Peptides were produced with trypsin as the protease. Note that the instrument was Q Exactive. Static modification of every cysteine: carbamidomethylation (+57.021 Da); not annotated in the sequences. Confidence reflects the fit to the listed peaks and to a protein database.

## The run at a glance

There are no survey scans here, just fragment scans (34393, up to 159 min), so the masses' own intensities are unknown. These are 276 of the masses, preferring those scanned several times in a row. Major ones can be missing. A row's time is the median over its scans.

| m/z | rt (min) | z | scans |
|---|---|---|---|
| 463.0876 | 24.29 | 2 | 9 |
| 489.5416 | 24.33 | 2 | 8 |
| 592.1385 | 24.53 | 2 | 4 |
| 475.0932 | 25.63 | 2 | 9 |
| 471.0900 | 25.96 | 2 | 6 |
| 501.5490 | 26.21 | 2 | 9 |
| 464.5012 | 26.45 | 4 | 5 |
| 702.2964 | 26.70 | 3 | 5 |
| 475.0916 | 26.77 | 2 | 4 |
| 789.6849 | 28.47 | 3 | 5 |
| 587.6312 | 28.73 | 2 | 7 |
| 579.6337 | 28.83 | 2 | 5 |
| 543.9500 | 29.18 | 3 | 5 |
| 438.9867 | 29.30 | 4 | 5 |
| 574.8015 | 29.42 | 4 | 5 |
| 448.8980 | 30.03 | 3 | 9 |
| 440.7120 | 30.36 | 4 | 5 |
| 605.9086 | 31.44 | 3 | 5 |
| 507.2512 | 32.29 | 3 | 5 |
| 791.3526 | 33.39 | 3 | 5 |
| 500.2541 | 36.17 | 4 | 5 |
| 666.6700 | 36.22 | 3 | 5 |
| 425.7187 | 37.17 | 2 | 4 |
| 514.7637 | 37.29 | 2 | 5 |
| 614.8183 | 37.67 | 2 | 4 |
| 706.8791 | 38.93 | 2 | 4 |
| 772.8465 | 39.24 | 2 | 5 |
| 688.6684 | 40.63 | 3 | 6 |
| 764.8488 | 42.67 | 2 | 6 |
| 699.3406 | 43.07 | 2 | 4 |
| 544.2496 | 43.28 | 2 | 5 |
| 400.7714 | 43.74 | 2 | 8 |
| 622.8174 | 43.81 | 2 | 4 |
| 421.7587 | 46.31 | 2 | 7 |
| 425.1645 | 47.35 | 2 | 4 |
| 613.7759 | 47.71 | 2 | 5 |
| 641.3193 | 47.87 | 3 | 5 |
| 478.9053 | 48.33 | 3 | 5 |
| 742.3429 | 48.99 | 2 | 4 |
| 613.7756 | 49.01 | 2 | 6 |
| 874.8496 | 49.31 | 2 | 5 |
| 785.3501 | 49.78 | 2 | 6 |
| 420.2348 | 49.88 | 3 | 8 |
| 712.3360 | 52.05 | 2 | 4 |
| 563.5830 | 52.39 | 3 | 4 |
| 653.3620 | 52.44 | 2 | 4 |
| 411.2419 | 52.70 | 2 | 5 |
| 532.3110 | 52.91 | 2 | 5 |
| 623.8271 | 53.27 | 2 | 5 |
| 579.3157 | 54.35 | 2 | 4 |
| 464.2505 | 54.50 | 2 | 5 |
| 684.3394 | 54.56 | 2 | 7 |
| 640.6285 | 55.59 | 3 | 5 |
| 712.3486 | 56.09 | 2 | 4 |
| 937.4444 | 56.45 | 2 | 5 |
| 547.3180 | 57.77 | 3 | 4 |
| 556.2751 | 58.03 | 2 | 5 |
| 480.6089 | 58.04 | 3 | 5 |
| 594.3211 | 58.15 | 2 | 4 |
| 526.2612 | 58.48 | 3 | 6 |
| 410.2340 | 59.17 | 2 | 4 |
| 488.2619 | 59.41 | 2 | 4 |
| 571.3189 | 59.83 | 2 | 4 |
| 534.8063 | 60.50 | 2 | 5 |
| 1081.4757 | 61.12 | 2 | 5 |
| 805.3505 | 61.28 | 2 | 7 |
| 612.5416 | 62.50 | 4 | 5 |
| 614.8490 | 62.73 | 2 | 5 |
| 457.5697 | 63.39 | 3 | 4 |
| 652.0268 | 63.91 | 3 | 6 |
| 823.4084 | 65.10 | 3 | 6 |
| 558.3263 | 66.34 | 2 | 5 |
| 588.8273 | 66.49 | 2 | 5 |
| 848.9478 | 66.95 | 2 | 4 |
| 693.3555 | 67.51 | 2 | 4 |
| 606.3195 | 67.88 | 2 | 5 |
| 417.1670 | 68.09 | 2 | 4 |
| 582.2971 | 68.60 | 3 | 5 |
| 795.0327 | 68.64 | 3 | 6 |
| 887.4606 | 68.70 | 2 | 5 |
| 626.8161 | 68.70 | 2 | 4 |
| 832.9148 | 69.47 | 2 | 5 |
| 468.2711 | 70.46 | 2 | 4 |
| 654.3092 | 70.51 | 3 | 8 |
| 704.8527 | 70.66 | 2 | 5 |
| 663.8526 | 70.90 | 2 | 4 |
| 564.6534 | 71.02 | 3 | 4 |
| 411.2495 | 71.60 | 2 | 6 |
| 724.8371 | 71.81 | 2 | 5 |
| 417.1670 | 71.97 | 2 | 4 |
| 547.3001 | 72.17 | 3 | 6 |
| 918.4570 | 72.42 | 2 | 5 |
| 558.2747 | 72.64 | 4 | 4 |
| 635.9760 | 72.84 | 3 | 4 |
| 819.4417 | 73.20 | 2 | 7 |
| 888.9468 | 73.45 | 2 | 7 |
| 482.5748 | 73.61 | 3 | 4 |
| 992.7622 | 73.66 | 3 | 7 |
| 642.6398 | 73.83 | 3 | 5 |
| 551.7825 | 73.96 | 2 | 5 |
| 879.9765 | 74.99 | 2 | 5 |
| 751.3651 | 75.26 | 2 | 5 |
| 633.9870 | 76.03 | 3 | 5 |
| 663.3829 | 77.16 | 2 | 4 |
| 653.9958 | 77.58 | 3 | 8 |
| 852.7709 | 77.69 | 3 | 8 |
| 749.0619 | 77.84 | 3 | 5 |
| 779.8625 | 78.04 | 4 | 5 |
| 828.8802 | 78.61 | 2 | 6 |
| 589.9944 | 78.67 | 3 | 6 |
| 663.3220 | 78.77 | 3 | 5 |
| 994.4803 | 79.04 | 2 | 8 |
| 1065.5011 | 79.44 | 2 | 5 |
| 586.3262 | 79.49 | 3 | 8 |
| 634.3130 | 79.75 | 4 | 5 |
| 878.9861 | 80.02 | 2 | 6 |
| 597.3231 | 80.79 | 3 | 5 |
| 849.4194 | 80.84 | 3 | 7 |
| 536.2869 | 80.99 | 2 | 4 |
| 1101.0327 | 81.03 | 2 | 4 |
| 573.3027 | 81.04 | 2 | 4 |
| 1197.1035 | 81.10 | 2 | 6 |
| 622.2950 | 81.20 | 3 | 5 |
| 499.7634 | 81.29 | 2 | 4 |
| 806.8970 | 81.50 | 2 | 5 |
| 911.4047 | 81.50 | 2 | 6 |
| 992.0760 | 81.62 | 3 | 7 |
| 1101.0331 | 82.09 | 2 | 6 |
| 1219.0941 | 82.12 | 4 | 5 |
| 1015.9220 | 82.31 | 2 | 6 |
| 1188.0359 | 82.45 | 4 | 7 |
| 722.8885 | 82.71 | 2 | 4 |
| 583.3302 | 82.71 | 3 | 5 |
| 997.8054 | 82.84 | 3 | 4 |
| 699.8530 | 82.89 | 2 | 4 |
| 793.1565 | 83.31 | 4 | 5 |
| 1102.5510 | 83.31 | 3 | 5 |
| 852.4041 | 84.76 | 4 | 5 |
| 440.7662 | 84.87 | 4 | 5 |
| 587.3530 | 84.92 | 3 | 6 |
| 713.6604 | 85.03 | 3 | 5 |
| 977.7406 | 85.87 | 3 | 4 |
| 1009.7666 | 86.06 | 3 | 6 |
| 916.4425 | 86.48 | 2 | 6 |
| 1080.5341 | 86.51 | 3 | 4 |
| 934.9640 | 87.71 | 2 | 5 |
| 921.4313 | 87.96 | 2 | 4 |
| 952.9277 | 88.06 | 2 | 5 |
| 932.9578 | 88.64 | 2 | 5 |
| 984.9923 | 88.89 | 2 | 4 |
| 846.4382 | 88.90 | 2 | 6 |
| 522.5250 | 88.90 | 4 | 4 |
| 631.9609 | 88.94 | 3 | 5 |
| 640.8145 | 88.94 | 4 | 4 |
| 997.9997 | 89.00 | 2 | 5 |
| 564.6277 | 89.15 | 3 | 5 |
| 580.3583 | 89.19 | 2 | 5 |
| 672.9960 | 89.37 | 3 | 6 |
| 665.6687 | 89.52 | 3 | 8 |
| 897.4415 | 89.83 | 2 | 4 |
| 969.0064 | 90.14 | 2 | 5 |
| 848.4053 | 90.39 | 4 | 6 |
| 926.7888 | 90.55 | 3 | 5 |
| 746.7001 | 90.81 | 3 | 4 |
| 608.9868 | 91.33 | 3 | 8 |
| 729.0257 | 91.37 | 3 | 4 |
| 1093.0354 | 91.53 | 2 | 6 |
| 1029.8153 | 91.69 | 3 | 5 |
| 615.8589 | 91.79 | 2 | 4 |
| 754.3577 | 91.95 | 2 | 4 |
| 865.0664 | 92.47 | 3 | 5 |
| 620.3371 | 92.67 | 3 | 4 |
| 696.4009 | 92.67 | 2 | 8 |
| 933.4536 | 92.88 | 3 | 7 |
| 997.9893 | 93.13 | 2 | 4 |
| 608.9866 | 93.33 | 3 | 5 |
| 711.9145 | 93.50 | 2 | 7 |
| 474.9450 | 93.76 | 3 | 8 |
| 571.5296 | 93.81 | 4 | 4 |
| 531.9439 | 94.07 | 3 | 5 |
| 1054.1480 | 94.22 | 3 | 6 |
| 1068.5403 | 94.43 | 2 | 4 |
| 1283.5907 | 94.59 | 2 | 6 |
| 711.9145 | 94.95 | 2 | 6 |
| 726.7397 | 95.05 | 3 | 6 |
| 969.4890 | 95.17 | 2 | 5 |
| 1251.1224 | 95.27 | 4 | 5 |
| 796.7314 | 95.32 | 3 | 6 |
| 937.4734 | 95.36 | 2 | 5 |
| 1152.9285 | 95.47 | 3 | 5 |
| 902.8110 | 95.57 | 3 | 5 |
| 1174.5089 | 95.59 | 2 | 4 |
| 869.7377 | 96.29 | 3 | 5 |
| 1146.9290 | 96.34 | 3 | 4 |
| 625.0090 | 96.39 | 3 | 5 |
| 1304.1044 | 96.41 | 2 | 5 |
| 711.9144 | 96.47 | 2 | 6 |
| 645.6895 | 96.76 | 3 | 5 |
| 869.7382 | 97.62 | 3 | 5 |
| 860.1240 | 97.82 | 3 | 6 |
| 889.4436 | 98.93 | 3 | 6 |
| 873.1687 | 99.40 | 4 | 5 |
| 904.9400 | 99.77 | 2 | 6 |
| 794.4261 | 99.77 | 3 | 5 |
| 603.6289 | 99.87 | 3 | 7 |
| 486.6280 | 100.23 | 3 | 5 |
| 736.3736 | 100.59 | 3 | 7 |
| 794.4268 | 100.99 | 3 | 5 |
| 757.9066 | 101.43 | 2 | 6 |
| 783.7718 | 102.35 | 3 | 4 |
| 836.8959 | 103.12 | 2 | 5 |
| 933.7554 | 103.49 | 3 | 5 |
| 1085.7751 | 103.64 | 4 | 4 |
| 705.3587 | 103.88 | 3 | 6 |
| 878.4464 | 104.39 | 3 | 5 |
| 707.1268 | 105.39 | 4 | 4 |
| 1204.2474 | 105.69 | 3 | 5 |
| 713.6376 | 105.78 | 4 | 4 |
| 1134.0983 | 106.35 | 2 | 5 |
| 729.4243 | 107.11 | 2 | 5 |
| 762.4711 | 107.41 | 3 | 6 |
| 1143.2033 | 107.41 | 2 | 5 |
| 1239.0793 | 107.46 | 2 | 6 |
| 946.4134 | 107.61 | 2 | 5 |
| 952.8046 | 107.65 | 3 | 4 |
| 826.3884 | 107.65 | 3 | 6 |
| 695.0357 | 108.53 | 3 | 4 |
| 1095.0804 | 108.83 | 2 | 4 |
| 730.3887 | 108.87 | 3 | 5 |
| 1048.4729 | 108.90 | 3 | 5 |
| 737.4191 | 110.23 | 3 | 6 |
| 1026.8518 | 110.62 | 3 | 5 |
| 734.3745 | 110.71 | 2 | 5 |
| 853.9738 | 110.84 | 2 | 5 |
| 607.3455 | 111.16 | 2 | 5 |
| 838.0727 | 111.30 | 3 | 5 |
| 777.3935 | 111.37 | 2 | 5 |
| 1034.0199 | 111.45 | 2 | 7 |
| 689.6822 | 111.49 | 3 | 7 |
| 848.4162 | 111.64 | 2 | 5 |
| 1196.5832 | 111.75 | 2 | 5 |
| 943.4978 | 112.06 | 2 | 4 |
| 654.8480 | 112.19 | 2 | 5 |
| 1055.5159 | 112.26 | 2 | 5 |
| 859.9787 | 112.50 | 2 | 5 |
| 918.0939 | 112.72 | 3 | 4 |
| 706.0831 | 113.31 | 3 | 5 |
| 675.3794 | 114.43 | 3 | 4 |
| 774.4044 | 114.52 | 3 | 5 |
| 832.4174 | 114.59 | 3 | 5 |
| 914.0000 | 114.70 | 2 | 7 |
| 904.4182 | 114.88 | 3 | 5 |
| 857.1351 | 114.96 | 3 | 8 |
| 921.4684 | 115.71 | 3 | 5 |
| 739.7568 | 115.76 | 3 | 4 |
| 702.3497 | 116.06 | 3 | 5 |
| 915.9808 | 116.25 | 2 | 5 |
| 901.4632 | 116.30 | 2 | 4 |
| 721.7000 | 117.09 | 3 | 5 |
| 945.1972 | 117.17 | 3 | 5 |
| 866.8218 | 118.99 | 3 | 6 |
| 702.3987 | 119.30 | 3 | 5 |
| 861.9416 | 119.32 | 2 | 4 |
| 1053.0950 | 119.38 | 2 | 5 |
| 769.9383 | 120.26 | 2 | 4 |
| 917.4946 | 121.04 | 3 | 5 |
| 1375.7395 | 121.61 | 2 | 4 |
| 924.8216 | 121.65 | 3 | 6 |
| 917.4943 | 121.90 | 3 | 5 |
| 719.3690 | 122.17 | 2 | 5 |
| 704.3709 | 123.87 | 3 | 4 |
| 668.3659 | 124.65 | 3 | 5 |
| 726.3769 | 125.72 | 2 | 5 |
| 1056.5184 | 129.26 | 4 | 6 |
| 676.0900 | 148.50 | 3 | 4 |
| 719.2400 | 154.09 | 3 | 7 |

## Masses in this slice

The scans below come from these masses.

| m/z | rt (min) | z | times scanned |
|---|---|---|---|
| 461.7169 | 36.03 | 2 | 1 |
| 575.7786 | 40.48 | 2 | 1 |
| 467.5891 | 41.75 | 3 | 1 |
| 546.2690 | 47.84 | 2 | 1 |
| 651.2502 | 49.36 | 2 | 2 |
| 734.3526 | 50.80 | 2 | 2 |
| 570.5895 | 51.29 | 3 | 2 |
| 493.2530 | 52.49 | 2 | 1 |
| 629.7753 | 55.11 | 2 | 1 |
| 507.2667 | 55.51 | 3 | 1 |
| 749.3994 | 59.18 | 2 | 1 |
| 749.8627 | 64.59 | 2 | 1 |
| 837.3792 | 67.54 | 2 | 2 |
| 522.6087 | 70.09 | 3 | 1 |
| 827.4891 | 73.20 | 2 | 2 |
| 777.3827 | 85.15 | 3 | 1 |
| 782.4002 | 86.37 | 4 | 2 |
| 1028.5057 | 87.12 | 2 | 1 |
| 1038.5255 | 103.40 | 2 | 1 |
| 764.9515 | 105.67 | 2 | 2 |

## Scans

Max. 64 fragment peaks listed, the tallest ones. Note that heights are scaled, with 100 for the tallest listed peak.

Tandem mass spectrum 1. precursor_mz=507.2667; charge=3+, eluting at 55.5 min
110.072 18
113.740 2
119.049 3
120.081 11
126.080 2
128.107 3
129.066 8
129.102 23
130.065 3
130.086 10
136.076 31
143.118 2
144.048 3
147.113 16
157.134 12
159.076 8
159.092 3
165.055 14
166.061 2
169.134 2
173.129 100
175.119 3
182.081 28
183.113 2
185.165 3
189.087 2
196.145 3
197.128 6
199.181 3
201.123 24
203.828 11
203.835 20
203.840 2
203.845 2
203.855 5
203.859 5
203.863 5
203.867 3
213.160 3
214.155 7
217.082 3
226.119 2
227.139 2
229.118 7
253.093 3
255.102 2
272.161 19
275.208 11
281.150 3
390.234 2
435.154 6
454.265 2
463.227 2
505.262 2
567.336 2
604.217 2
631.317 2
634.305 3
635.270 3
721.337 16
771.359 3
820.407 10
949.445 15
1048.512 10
Putative IDs: {"SLTGLVEVSEDDKK": "99%"}
Peak labels:
173.129  a2
201.123  b2
129.102  y1-H2O
272.161  int(LTG)
147.113  y1
721.337  y6
949.445  y8
275.208  y2
820.407  y7
1048.512  y9
130.086  y1-NH3
159.076  int(TG)
229.118  int(VE)
185.165  int(LV-CO)
213.160  int(LV)
634.305  y5
217.082  int(SE)
390.234  y3
183.113  b2-H2O
189.087  int(SE-CO)
454.265  b5-H2O
505.262  y4

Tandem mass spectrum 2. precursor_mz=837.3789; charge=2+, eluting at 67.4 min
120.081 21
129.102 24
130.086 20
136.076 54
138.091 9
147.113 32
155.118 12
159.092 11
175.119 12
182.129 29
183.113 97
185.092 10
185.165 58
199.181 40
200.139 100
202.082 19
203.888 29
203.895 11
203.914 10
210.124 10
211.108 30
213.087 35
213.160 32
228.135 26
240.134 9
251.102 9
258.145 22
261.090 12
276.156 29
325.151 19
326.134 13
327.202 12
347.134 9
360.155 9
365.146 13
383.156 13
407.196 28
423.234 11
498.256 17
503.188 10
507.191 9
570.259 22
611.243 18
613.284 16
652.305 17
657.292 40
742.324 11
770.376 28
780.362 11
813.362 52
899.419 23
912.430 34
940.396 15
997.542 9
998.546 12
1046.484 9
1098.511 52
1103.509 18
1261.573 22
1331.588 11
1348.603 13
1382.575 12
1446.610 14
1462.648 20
Putative IDs: {"QVDGGNGFELSYMEK": "99%"}
Peak labels:
200.139  a2
136.076  imm. Y
657.292  y5
147.113  y1
211.108  b2-NH3
276.156  y2
407.196  y3
770.376  y6
228.135  b2
129.102  y1-H2O
899.419  y7
258.145  y2-H2O
570.259  y4
120.081  imm. F
130.086  y1-NH3
325.151  b3-H2O
1103.509  y9
611.243  b7-NH3
1446.610  y13
326.134  b3-NH3
383.156  b4-NH3
261.090  int(ME)
1331.588  y12
210.124  b2-H2O
1046.484  y8
251.102  int(SY)
Probably mixed in: IIPDFM[+15.9949]CQGGDFTR, charge 2, m/z 836.88; its peaks: y1 175.119, y3 423.234, y6 652.305, y7 780.362, y8 940.396

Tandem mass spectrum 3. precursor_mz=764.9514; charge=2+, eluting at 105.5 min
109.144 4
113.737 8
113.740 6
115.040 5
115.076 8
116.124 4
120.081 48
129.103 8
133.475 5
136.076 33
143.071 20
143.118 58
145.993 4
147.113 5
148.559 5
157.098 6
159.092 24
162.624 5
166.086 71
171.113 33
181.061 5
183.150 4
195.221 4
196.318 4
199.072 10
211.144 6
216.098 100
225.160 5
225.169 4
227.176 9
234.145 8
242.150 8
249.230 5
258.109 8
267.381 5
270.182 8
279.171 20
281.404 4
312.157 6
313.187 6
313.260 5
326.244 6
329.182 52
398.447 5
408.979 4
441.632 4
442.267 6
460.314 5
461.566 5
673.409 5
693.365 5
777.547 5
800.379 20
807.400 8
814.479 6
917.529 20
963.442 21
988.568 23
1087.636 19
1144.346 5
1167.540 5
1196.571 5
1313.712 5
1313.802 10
Putative IDs: {"SQLLVASLQELLSK": "99%"}
Peak labels:
216.098  b2
329.182  b3
988.568  y9
917.529  y8
1087.636  y10
199.072  b2-NH3
1313.802  y12
129.103  y1-H2O
234.145  y2
442.267  b4
326.244  int(LLV)
312.157  b3-NH3
147.113  y1
460.314  y4

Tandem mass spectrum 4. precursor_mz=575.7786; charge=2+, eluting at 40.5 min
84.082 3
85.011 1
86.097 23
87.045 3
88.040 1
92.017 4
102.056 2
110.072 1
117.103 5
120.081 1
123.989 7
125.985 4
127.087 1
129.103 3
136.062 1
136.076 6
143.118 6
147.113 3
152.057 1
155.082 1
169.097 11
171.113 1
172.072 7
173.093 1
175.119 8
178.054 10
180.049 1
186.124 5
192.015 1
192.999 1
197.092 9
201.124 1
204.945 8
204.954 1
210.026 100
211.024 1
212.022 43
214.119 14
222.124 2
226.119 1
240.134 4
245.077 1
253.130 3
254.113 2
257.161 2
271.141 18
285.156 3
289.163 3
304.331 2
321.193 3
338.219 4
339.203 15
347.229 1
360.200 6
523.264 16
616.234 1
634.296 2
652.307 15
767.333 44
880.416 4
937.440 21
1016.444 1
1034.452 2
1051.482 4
Putative IDs: {"VNGIDEYANR": "99%"}
Peak labels:
767.333  y6
86.097  imm. L/I
937.440  y8
271.141  b3
523.264  y4
652.307  y5
214.119  b2
197.092  b2-NH3
175.119  y1
172.072  int(NG)
360.200  y3
143.118  int(GI-CO)
136.076  imm. Y
186.124  a2
880.416  y7
1051.482  y9
253.130  b3-H2O
289.163  y2
285.156  int(NGI)
634.296  y5-H2O
102.056  imm. E
1034.452  y9-NH3
254.113  b3-NH3
245.077  int(DE)
88.040  imm. D
171.113  int(GI)

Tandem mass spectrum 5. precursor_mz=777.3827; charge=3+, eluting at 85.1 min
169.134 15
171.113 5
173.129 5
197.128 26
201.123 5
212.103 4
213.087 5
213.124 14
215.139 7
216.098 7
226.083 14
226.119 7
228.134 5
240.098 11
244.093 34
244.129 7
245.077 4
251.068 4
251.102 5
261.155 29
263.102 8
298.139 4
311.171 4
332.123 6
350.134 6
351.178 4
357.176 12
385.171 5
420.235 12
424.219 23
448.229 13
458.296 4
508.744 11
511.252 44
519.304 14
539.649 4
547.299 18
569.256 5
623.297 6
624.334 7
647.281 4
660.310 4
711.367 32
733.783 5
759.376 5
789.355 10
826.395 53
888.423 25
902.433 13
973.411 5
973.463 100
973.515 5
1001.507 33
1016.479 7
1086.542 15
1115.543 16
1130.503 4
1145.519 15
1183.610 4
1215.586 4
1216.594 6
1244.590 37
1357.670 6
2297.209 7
Putative IDs: {"VPVNHPDEINEIFDSISYNK": "99%"}
Peak labels:
973.463  y8
826.395  y7
511.252  y4
1244.590  b11
244.093  int(NE)
1001.507  b9
711.367  y6
261.155  y2
197.128  b2
888.423  b8
424.219  y3
547.299  b5
1115.543  b10
1086.542  y9
169.134  a2
519.304  a5
226.083  int(NE-H2O)
448.229  int(PVNH)
357.176  int(EIN)
263.102  int(FD)
216.098  int(NE-CO)
624.334  y5
244.129  y2-NH3
350.134  int(FDS)
332.123  int(FDS-H2O)
1357.670  b12
1216.594  a11
173.129  int(SI-CO)
201.123  int(SI)
251.102  int(SY)
973.515  a9
759.376  b7
213.087  int(PD)
228.134  int(IN)
569.256  int(PDEIN)
311.171  int(PVN)
660.310  int(PVNHPD)
245.077  int(DE)
1215.586  y10
351.178  int(VNH)

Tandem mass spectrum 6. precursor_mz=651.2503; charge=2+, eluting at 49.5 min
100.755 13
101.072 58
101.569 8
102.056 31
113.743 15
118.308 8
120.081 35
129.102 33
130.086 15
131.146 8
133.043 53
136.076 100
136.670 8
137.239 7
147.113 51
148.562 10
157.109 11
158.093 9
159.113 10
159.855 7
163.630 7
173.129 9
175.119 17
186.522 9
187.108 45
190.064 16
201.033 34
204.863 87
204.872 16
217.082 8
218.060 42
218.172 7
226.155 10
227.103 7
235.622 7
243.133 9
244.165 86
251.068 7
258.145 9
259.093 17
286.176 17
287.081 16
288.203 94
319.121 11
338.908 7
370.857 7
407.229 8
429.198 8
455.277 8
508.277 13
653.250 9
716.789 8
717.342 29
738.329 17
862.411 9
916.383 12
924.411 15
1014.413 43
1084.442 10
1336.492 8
Putative IDs: {"GCCWDDTYPK": "99%"}
Peak labels:
136.076  imm. Y
244.165  y2
133.043  imm. C(cam)
147.113  y1
218.060  b2
129.102  y1-H2O
738.329  y6
190.064  a2
130.086  y1-NH3
924.411  y7
508.277  y4
226.155  y2-H2O
1084.442  y8
407.229  y3

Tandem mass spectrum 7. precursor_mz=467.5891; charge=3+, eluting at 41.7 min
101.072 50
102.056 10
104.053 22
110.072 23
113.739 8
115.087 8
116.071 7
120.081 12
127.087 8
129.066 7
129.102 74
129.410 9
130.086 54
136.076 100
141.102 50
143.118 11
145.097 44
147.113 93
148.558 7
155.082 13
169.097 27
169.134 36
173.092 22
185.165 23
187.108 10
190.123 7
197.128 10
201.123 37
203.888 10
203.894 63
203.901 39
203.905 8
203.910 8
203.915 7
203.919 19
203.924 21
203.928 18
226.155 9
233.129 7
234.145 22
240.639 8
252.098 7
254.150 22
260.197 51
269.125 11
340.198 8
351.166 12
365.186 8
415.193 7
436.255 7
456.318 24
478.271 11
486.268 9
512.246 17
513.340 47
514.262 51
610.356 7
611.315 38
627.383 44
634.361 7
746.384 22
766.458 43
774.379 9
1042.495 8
Putative IDs: {"VEREPYNGPVIK": "99%"}
Peak labels:
136.076  imm. Y
147.113  y1
129.102  y1-H2O
130.086  y1-NH3
260.197  y2
514.262  b4
513.340  y5
627.383  y6
611.315  b5
201.123  a2
456.318  y4
254.150  int(GPV)
746.384  a6
512.246  int(EREP)
269.125  int(NGP)
102.056  imm. E
486.268  a4
774.379  b6
1042.495  b9
415.193  int(ERE)
610.356  y6-NH3

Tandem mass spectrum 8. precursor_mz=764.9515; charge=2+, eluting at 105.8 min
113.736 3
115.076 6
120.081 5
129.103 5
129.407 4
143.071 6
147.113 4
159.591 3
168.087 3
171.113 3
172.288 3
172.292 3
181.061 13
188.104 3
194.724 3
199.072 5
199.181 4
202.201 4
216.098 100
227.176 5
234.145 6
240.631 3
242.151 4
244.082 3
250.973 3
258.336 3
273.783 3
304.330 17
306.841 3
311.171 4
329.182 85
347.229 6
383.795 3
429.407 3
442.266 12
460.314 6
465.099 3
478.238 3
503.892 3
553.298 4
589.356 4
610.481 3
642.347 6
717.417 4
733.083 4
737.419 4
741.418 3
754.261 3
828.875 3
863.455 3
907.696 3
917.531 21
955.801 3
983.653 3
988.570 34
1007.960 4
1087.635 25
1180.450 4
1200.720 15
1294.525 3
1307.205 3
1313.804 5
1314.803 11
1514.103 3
Same precursor as scan 3 and at about the same time. Recurring here: that scan's b4, y1, y2, y4, y8, y9, y10 and y12.
Putative IDs: {"SQLLVASLQELLSK": "99%"}
Peak labels:
216.098  b2
329.182  b3
988.570  y9
1087.635  y10
917.531  y8
1200.720  y11
442.266  b4
347.229  y3
234.145  y2
460.314  y4
129.103  y1-H2O
199.072  b2-NH3
227.176  int(LL)
1313.804  y12
717.417  y6
199.181  int(LL-CO)
589.356  y5
311.171  b3-H2O
147.113  y1
242.151  int(QL)
188.104  a2
171.113  int(VA)

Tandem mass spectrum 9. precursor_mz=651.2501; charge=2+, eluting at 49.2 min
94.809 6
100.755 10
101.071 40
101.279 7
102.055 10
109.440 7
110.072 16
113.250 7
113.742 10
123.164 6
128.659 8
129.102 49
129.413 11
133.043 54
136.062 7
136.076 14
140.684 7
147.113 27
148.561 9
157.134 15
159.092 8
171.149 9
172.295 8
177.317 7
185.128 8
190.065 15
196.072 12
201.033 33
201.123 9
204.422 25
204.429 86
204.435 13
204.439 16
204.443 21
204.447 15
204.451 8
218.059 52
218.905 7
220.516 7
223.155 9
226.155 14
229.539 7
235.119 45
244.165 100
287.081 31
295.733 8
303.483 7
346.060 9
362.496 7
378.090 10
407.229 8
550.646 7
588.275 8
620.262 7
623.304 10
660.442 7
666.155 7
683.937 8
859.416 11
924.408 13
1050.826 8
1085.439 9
Same precursor as scan 6 and at about the same time. Shared peaks include scan 6's b2, y1, y2, y3 and y7.
Putative IDs: {"GCCWDDTYPK": "99%"}
Peak labels:
244.165  y2
133.043  imm. C(cam)
218.059  b2
129.102  y1-H2O
147.113  y1
190.065  a2
226.155  y2-H2O
136.076  imm. Y
924.408  y7
378.090  b3
623.304  y5
407.229  y3
159.092  imm. W

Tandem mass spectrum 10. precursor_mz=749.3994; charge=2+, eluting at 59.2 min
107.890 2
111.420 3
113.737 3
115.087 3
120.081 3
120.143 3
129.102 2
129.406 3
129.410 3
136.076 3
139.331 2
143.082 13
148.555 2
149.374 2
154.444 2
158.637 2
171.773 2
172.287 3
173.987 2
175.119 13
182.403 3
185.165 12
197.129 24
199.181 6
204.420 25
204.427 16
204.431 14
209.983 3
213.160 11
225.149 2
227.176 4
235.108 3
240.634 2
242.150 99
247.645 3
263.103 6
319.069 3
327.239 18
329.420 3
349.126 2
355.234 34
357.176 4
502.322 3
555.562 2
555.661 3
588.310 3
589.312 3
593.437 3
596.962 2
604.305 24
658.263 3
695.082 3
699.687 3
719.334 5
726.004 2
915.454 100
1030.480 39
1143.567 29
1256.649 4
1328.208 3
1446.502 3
Putative IDs: {"AAVIIDPVDTQAER": "99%"}
Peak labels:
915.454  y8
242.150  b3
1030.480  y9
355.234  b4
1143.567  y10
604.305  y5
197.129  int(PV)
327.239  a4
175.119  y1
143.082  b2
185.165  int(VI-CO)
213.160  int(VI)
199.181  int(II-CO)
719.334  y6
1256.649  y11
227.176  int(II)
115.087  a2

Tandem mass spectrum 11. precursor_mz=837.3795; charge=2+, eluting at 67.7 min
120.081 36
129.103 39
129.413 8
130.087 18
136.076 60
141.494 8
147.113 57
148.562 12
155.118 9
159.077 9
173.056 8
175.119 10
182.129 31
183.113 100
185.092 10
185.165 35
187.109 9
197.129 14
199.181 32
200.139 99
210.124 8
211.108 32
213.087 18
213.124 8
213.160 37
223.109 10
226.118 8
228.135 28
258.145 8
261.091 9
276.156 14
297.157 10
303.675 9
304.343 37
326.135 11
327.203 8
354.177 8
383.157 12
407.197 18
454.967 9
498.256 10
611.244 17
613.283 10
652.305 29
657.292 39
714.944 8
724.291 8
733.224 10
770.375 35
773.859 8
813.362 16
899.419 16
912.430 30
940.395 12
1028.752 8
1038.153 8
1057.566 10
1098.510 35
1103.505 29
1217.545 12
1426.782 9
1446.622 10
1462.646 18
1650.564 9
Same precursor as scan 2 and at about the same time. Shared peaks include scan 2's y1, y2, y3, y5, y6, y7, y9 and y13.
Putative IDs: {"QVDGGNGFELSYMEK": "99%"}
Peak labels:
200.139  a2
136.076  imm. Y
147.113  y1
129.103  y1-H2O
657.292  y5
120.081  imm. F
770.375  y6
211.108  b2-NH3
1103.505  y9
228.135  b2
407.197  y3
130.087  y1-NH3
611.244  b7-NH3
899.419  y7
276.156  y2
383.157  b4-NH3
1217.545  y10
326.135  b3-NH3
1446.622  y13
261.091  int(ME)
258.145  y2-H2O
173.056  int(DG)
210.124  b2-H2O

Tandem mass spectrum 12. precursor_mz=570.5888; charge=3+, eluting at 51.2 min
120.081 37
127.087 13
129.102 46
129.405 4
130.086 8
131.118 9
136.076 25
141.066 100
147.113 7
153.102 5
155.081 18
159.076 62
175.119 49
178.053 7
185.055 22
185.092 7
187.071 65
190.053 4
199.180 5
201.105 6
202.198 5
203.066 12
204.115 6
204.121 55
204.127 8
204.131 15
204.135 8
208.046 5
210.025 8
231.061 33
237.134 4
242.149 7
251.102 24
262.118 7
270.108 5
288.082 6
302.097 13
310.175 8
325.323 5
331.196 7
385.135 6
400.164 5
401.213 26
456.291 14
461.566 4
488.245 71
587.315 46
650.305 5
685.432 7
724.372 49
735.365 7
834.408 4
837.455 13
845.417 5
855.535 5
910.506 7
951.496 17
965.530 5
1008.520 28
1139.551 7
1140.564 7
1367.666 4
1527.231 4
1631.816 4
Putative IDs: {"ADDDGPMGNIHVSPER": "99%"}
Peak labels:
488.245  y4
187.071  b2
159.076  a2
175.119  y1
724.372  y6
587.315  y5
231.061  int(DD)
1008.520  y9
401.213  y3
155.081  int(GP)
951.496  y8
302.097  b3
837.455  y7
127.087  int(GP-CO)
203.066  int(DD-CO)
185.092  int(SP)
1140.564  y10 13C
1139.551  y10
288.082  int(DDG)
385.135  int(DDGP)
650.305  int(PMGNIH)
270.108  int(DGP)
400.164  int(PMGN)
237.134  int(HV)

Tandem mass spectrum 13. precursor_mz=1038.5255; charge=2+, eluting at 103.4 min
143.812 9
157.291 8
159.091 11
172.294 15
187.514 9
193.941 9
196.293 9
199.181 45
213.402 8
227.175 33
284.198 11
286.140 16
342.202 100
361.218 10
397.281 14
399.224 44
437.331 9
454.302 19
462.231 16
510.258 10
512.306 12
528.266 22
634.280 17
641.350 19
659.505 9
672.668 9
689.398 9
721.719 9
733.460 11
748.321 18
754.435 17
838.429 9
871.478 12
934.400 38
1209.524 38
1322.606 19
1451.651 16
Putative IDs: {"IIDLGLEIFQWNGDNSNK": "99%"}
Peak labels:
342.202  b3
199.181  a2
399.224  int(IDLG)
1209.524  y10
934.400  y8
227.175  b2
1322.606  y11
748.321  y7
634.280  y6
754.435  b7
1451.651  y12
286.140  int(DLG)
462.231  y4
512.306  b5
159.091  imm. W
284.198  int(LGL)

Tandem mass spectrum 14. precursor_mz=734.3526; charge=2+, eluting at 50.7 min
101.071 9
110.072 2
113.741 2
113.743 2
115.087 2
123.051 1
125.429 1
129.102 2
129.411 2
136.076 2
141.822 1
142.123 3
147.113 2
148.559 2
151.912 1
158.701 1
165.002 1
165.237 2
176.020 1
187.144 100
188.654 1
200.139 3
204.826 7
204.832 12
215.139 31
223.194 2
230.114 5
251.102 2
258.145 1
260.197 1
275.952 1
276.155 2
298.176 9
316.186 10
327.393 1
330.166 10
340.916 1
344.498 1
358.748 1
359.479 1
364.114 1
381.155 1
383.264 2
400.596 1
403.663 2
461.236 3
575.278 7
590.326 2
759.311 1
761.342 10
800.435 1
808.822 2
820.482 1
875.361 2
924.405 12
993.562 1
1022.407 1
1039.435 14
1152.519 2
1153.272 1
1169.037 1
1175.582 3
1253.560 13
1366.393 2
Putative IDs: {"TITLDYGENGQEK": "99%"}
Peak labels:
187.144  a2
215.139  b2
1039.435  y9
1253.560  y11
924.405  y8
761.342  y7
316.186  b3
330.166  int(TLD)
298.176  b3-H2O
101.071  imm. Q
575.278  y5
461.236  y4
1152.519  y10
136.076  imm. Y
129.102  y1-H2O
147.113  y1
276.155  y2
1022.407  y9-NH3
258.145  y2-H2O

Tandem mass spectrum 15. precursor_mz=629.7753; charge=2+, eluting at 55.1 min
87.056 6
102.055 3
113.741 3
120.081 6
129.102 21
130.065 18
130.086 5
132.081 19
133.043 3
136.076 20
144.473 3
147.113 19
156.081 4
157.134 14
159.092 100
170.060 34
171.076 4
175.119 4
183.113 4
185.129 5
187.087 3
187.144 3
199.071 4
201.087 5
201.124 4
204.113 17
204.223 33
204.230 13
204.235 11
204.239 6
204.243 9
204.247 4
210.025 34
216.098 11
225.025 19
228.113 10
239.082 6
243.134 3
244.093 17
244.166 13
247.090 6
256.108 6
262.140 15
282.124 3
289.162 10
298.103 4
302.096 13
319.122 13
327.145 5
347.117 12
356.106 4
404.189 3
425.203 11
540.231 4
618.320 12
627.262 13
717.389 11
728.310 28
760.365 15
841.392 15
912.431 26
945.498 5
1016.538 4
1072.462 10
Putative IDs: {"WCALTSDYDK": "99%"}
Peak labels:
159.092  imm. W
728.310  y6
912.431  y8
129.102  y1-H2O
136.076  imm. Y
147.113  y1
841.392  y7
262.140  y2
627.262  y5
319.122  a2
347.117  b2
425.203  y3
1072.462  y9
130.086  y1-NH3
540.231  y4
133.043  imm. C(cam)

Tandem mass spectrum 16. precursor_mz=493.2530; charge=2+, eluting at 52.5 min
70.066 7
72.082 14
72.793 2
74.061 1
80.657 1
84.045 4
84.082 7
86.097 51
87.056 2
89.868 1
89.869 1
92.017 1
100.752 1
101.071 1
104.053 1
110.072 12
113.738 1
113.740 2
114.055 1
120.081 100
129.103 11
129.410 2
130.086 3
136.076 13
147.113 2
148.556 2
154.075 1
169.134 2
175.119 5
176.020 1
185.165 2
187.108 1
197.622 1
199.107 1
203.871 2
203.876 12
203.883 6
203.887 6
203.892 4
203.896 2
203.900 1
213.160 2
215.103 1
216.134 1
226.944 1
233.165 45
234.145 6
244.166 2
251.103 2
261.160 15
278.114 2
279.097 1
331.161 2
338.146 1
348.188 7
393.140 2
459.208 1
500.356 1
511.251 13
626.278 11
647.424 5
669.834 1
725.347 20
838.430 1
Putative IDs: {"FLVDYNSK": "99%"}
Peak labels:
120.081  imm. F
86.097  imm. L/I
233.165  a2
725.347  y6
261.160  b2
72.082  imm. V
136.076  imm. Y
511.251  y4
626.278  y5
129.103  y1-H2O
84.082  imm. K-NH3
348.188  y3
234.145  y2
130.086  y1-NH3
185.165  int(LV-CO)
213.160  int(LV)
251.103  int(DY-CO)
331.161  y3-NH3
147.113  y1
278.114  int(YN)
87.056  imm. N
393.140  int(DYN)
187.108  int(VD-CO)
216.134  y2-H2O
279.097  int(DY)
838.430  y7
215.103  int(VD)

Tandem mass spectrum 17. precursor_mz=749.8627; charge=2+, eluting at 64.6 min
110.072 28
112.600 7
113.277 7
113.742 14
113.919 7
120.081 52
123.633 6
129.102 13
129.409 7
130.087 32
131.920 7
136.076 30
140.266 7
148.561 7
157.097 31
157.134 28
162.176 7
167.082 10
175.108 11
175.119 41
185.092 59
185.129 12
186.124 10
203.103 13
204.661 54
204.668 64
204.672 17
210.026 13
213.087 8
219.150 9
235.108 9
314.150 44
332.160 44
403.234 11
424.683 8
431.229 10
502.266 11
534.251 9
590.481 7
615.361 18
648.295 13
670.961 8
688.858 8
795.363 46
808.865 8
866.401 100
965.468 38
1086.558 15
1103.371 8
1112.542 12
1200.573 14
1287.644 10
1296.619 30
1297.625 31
Putative IDs: {"TTPSFVAFNETER": "99%"}
Peak labels:
866.401  y7
185.092  b2-H2O
120.081  imm. F
795.363  y6
332.160  int(PSF)
314.150  int(PSF-H2O)
175.119  y1
965.468  b9
1297.625  y11 13C
1296.619  y11
648.295  y5
203.103  b2
1112.542  y9
175.108  a2
502.266  int(PSFVA)
431.229  int(PSFV)
534.251  b5

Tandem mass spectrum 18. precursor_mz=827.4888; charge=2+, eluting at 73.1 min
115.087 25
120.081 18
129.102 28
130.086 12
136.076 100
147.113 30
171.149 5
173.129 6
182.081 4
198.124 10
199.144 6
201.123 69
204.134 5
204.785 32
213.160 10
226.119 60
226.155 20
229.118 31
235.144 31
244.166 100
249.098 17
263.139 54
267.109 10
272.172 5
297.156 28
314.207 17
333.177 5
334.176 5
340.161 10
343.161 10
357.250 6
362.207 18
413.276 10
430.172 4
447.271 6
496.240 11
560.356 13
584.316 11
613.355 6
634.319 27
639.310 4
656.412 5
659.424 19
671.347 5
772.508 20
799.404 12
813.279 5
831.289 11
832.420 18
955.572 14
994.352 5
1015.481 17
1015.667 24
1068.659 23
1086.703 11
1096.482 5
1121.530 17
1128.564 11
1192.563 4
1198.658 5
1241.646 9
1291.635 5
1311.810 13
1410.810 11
Putative IDs: {"DINPQAPVHILVIPK": "99%"}
Peak labels:
244.166  y2
201.123  a2
229.118  b2
147.113  y1
129.102  y1-H2O
297.156  int(PQA)
1015.667  y9
226.155  y2-H2O
659.424  int(PVHILV)
560.356  int(PVHIL)
1311.810  y12
130.086  y1-NH3
1410.810  b13
1086.703  y10
340.161  int(NPQ)
343.161  b3
357.250  y3
447.271  int(PVHI)
1198.658  b11
656.412  y12 2+
639.310  b6

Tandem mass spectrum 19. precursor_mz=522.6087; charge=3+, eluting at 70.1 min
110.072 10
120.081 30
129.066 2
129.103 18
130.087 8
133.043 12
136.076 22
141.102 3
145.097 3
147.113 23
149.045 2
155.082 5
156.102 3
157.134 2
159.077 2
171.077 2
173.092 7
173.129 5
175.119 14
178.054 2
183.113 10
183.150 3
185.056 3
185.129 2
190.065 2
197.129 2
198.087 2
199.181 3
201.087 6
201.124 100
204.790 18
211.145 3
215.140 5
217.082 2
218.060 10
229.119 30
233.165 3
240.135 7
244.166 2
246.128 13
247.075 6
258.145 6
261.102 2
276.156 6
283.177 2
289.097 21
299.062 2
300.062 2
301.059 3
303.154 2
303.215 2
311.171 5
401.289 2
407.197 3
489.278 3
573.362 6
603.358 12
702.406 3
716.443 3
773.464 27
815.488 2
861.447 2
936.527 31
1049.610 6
Putative IDs: {"DLAGCIYGLSNVKR": "99%"}
Peak labels:
201.124  a2
936.527  y8
229.119  b2
773.464  y7
136.076  imm. Y
289.097  int(AGC)
175.119  y1
133.043  imm. C(cam)
603.358  y5
218.060  int(GC)
240.135  int(GLS-H2O)
1049.610  y9
258.145  int(GLS)
716.443  y6
157.134  int(LA-CO)
129.066  int(AG)
185.129  int(LA)
190.065  int(GC-CO)
303.215  y2

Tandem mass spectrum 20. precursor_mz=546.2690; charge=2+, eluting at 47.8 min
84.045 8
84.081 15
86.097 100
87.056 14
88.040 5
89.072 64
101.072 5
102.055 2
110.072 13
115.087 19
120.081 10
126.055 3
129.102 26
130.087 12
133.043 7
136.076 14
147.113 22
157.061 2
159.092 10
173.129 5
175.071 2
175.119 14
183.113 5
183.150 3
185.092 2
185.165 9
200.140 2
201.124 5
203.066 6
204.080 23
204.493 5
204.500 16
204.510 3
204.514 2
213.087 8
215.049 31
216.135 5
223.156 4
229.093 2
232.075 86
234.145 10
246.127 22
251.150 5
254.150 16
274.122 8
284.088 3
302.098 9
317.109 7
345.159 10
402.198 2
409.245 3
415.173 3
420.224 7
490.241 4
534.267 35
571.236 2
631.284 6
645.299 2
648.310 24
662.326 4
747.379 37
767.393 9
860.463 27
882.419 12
Putative IDs: {"ACIVNGGWSK": "99%"}
Peak labels:
86.097  imm. L/I
232.075  b2
747.379  y7
534.267  y5
860.463  y8
129.102  y1-H2O
648.310  y6
204.080  a2
147.113  y1
246.127  int(CI-CO)
84.081  imm. K-NH3
87.056  imm. N
130.087  y1-NH3
159.092  imm. W
234.145  y2
345.159  b3
274.122  int(CI)
133.043  imm. C(cam)
420.224  y3
631.284  y6-NH3
216.135  y2-H2O
415.173  int(NGGW)
229.093  int(NGG)

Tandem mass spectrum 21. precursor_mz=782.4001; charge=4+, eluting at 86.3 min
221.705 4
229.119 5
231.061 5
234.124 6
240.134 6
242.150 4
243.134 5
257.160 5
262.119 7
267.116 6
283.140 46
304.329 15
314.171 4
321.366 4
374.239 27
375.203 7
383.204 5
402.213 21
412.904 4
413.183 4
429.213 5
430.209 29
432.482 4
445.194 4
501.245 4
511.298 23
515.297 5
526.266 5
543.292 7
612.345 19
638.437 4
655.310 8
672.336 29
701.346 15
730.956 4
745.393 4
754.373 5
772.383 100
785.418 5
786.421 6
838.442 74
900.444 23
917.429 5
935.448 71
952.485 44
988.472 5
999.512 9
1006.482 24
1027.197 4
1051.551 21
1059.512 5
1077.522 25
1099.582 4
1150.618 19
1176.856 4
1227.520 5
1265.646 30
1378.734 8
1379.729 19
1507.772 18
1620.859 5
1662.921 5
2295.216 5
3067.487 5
Putative IDs: {"KQTLDDAYAAPANFLEIDVVNPETHGLGK": "99%"}
Peak labels:
772.383  b7
838.442  y8
935.448  b8
283.140  int(PAN)
952.485  y9
1265.646  y12
430.209  int(PANF)
672.336  int(PANFLE)
374.239  y4
1077.522  b10
1006.482  b9
511.298  y5
1051.551  y10
612.345  y6
1150.618  y11
1507.772  y14
701.346  b6
1378.734  y13
543.292  int(PANFL)
262.119  int(NF)
375.203  int(NFL)
234.124  int(NF-CO)
240.134  b2-NH3
243.134  int(LE)
1620.859  y15
988.472  b9-H2O
754.373  b7-H2O
917.429  b8-H2O
257.160  b2
231.061  int(DD)
229.119  int(LD)
1059.512  b10-H2O
314.171  int(DVV)
445.194  int(TLDD)

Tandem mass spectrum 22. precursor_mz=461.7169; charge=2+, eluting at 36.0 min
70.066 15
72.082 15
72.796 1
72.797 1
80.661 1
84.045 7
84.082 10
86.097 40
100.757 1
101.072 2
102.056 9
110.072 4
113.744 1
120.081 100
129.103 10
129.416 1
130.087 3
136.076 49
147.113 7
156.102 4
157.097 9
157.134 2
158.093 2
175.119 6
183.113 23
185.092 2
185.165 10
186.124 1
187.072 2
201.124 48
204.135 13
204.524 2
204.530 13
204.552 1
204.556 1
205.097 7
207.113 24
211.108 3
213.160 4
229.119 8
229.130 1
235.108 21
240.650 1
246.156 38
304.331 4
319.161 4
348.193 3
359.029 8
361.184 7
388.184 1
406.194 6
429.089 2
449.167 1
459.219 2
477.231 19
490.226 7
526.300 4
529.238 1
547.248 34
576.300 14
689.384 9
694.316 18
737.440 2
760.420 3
Putative IDs: {"EVFGEDAR": "99%"}
Peak labels:
120.081  imm. F
201.124  a2
246.156  y2
547.248  y5
694.316  y6
72.082  imm. V
102.056  a1
229.119  b2
205.097  int(FG)
490.226  y4
84.045  imm. E-H2O
361.184  y3
175.119  y1
348.193  a3
211.108  b2-H2O
158.093  y1-NH3
187.072  int(GE)
229.130  y2-NH3
529.238  y5-H2O
449.167  int(FGED)
Probably mixed in: YAIVASDGK, charge 2, m/z 462.25; its peaks: y1 147.113, y2 204.135, b2 235.108, y3 319.161, y4 406.194, y5 477.231, y6 576.300, y7 689.384, y8 760.420

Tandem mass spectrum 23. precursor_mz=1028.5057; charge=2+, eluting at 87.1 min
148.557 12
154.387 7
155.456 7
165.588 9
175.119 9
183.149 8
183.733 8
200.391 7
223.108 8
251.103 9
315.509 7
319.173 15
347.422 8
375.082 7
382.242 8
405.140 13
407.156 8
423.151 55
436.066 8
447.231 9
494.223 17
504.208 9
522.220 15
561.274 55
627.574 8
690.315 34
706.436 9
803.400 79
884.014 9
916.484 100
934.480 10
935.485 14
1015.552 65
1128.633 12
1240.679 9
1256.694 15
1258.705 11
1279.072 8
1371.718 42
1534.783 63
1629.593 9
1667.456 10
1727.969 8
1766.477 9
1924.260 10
Putative IDs: {"DSYGVYDQLVILENQSGR": "99%"}
Peak labels:
916.484  y8
803.400  y7
1015.552  y9
1534.783  y13
423.151  b4
561.274  y5
1371.718  y12
690.315  y6
494.223  a5
1256.694  y11
319.173  y3
522.220  b5
405.140  b4-H2O
1128.633  y10
175.119  y1
447.231  y4
504.208  b5-H2O
251.103  int(SY)
407.156  int(YDQ)
223.108  int(SY-CO)

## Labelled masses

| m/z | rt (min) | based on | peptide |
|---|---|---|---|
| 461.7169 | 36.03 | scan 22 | EVFGEDAR |
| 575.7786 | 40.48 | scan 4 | VNGIDEYANR |
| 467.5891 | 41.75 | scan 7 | VEREPYNGPVIK |
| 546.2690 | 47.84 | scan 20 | ACIVNGGWSK |
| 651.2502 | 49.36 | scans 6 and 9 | GCCWDDTYPK |
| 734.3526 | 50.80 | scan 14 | TITLDYGENGQEK |
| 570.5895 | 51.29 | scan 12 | ADDDGPMGNIHVSPER |
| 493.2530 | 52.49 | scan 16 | FLVDYNSK |
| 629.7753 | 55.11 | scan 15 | WCALTSDYDK |
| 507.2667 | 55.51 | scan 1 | SLTGLVEVSEDDKK |
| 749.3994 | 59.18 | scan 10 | AAVIIDPVDTQAER |
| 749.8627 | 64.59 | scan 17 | TTPSFVAFNETER |
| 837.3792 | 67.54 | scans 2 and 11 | QVDGGNGFELSYMEK |
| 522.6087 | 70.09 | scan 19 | DLAGCIYGLSNVKR |
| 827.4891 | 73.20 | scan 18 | DINPQAPVHILVIPK |
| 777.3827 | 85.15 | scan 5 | VPVNHPDEINEIFDSISYNK |
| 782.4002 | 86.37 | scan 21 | KQTLDDAYAAPANFLEIDVVNPETHGLGK |
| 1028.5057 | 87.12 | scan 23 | DSYGVYDQLVILENQSGR |
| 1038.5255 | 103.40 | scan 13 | IIDLGLEIFQWNGDNSNK |
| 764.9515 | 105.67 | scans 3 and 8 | SQLLVASLQELLSK |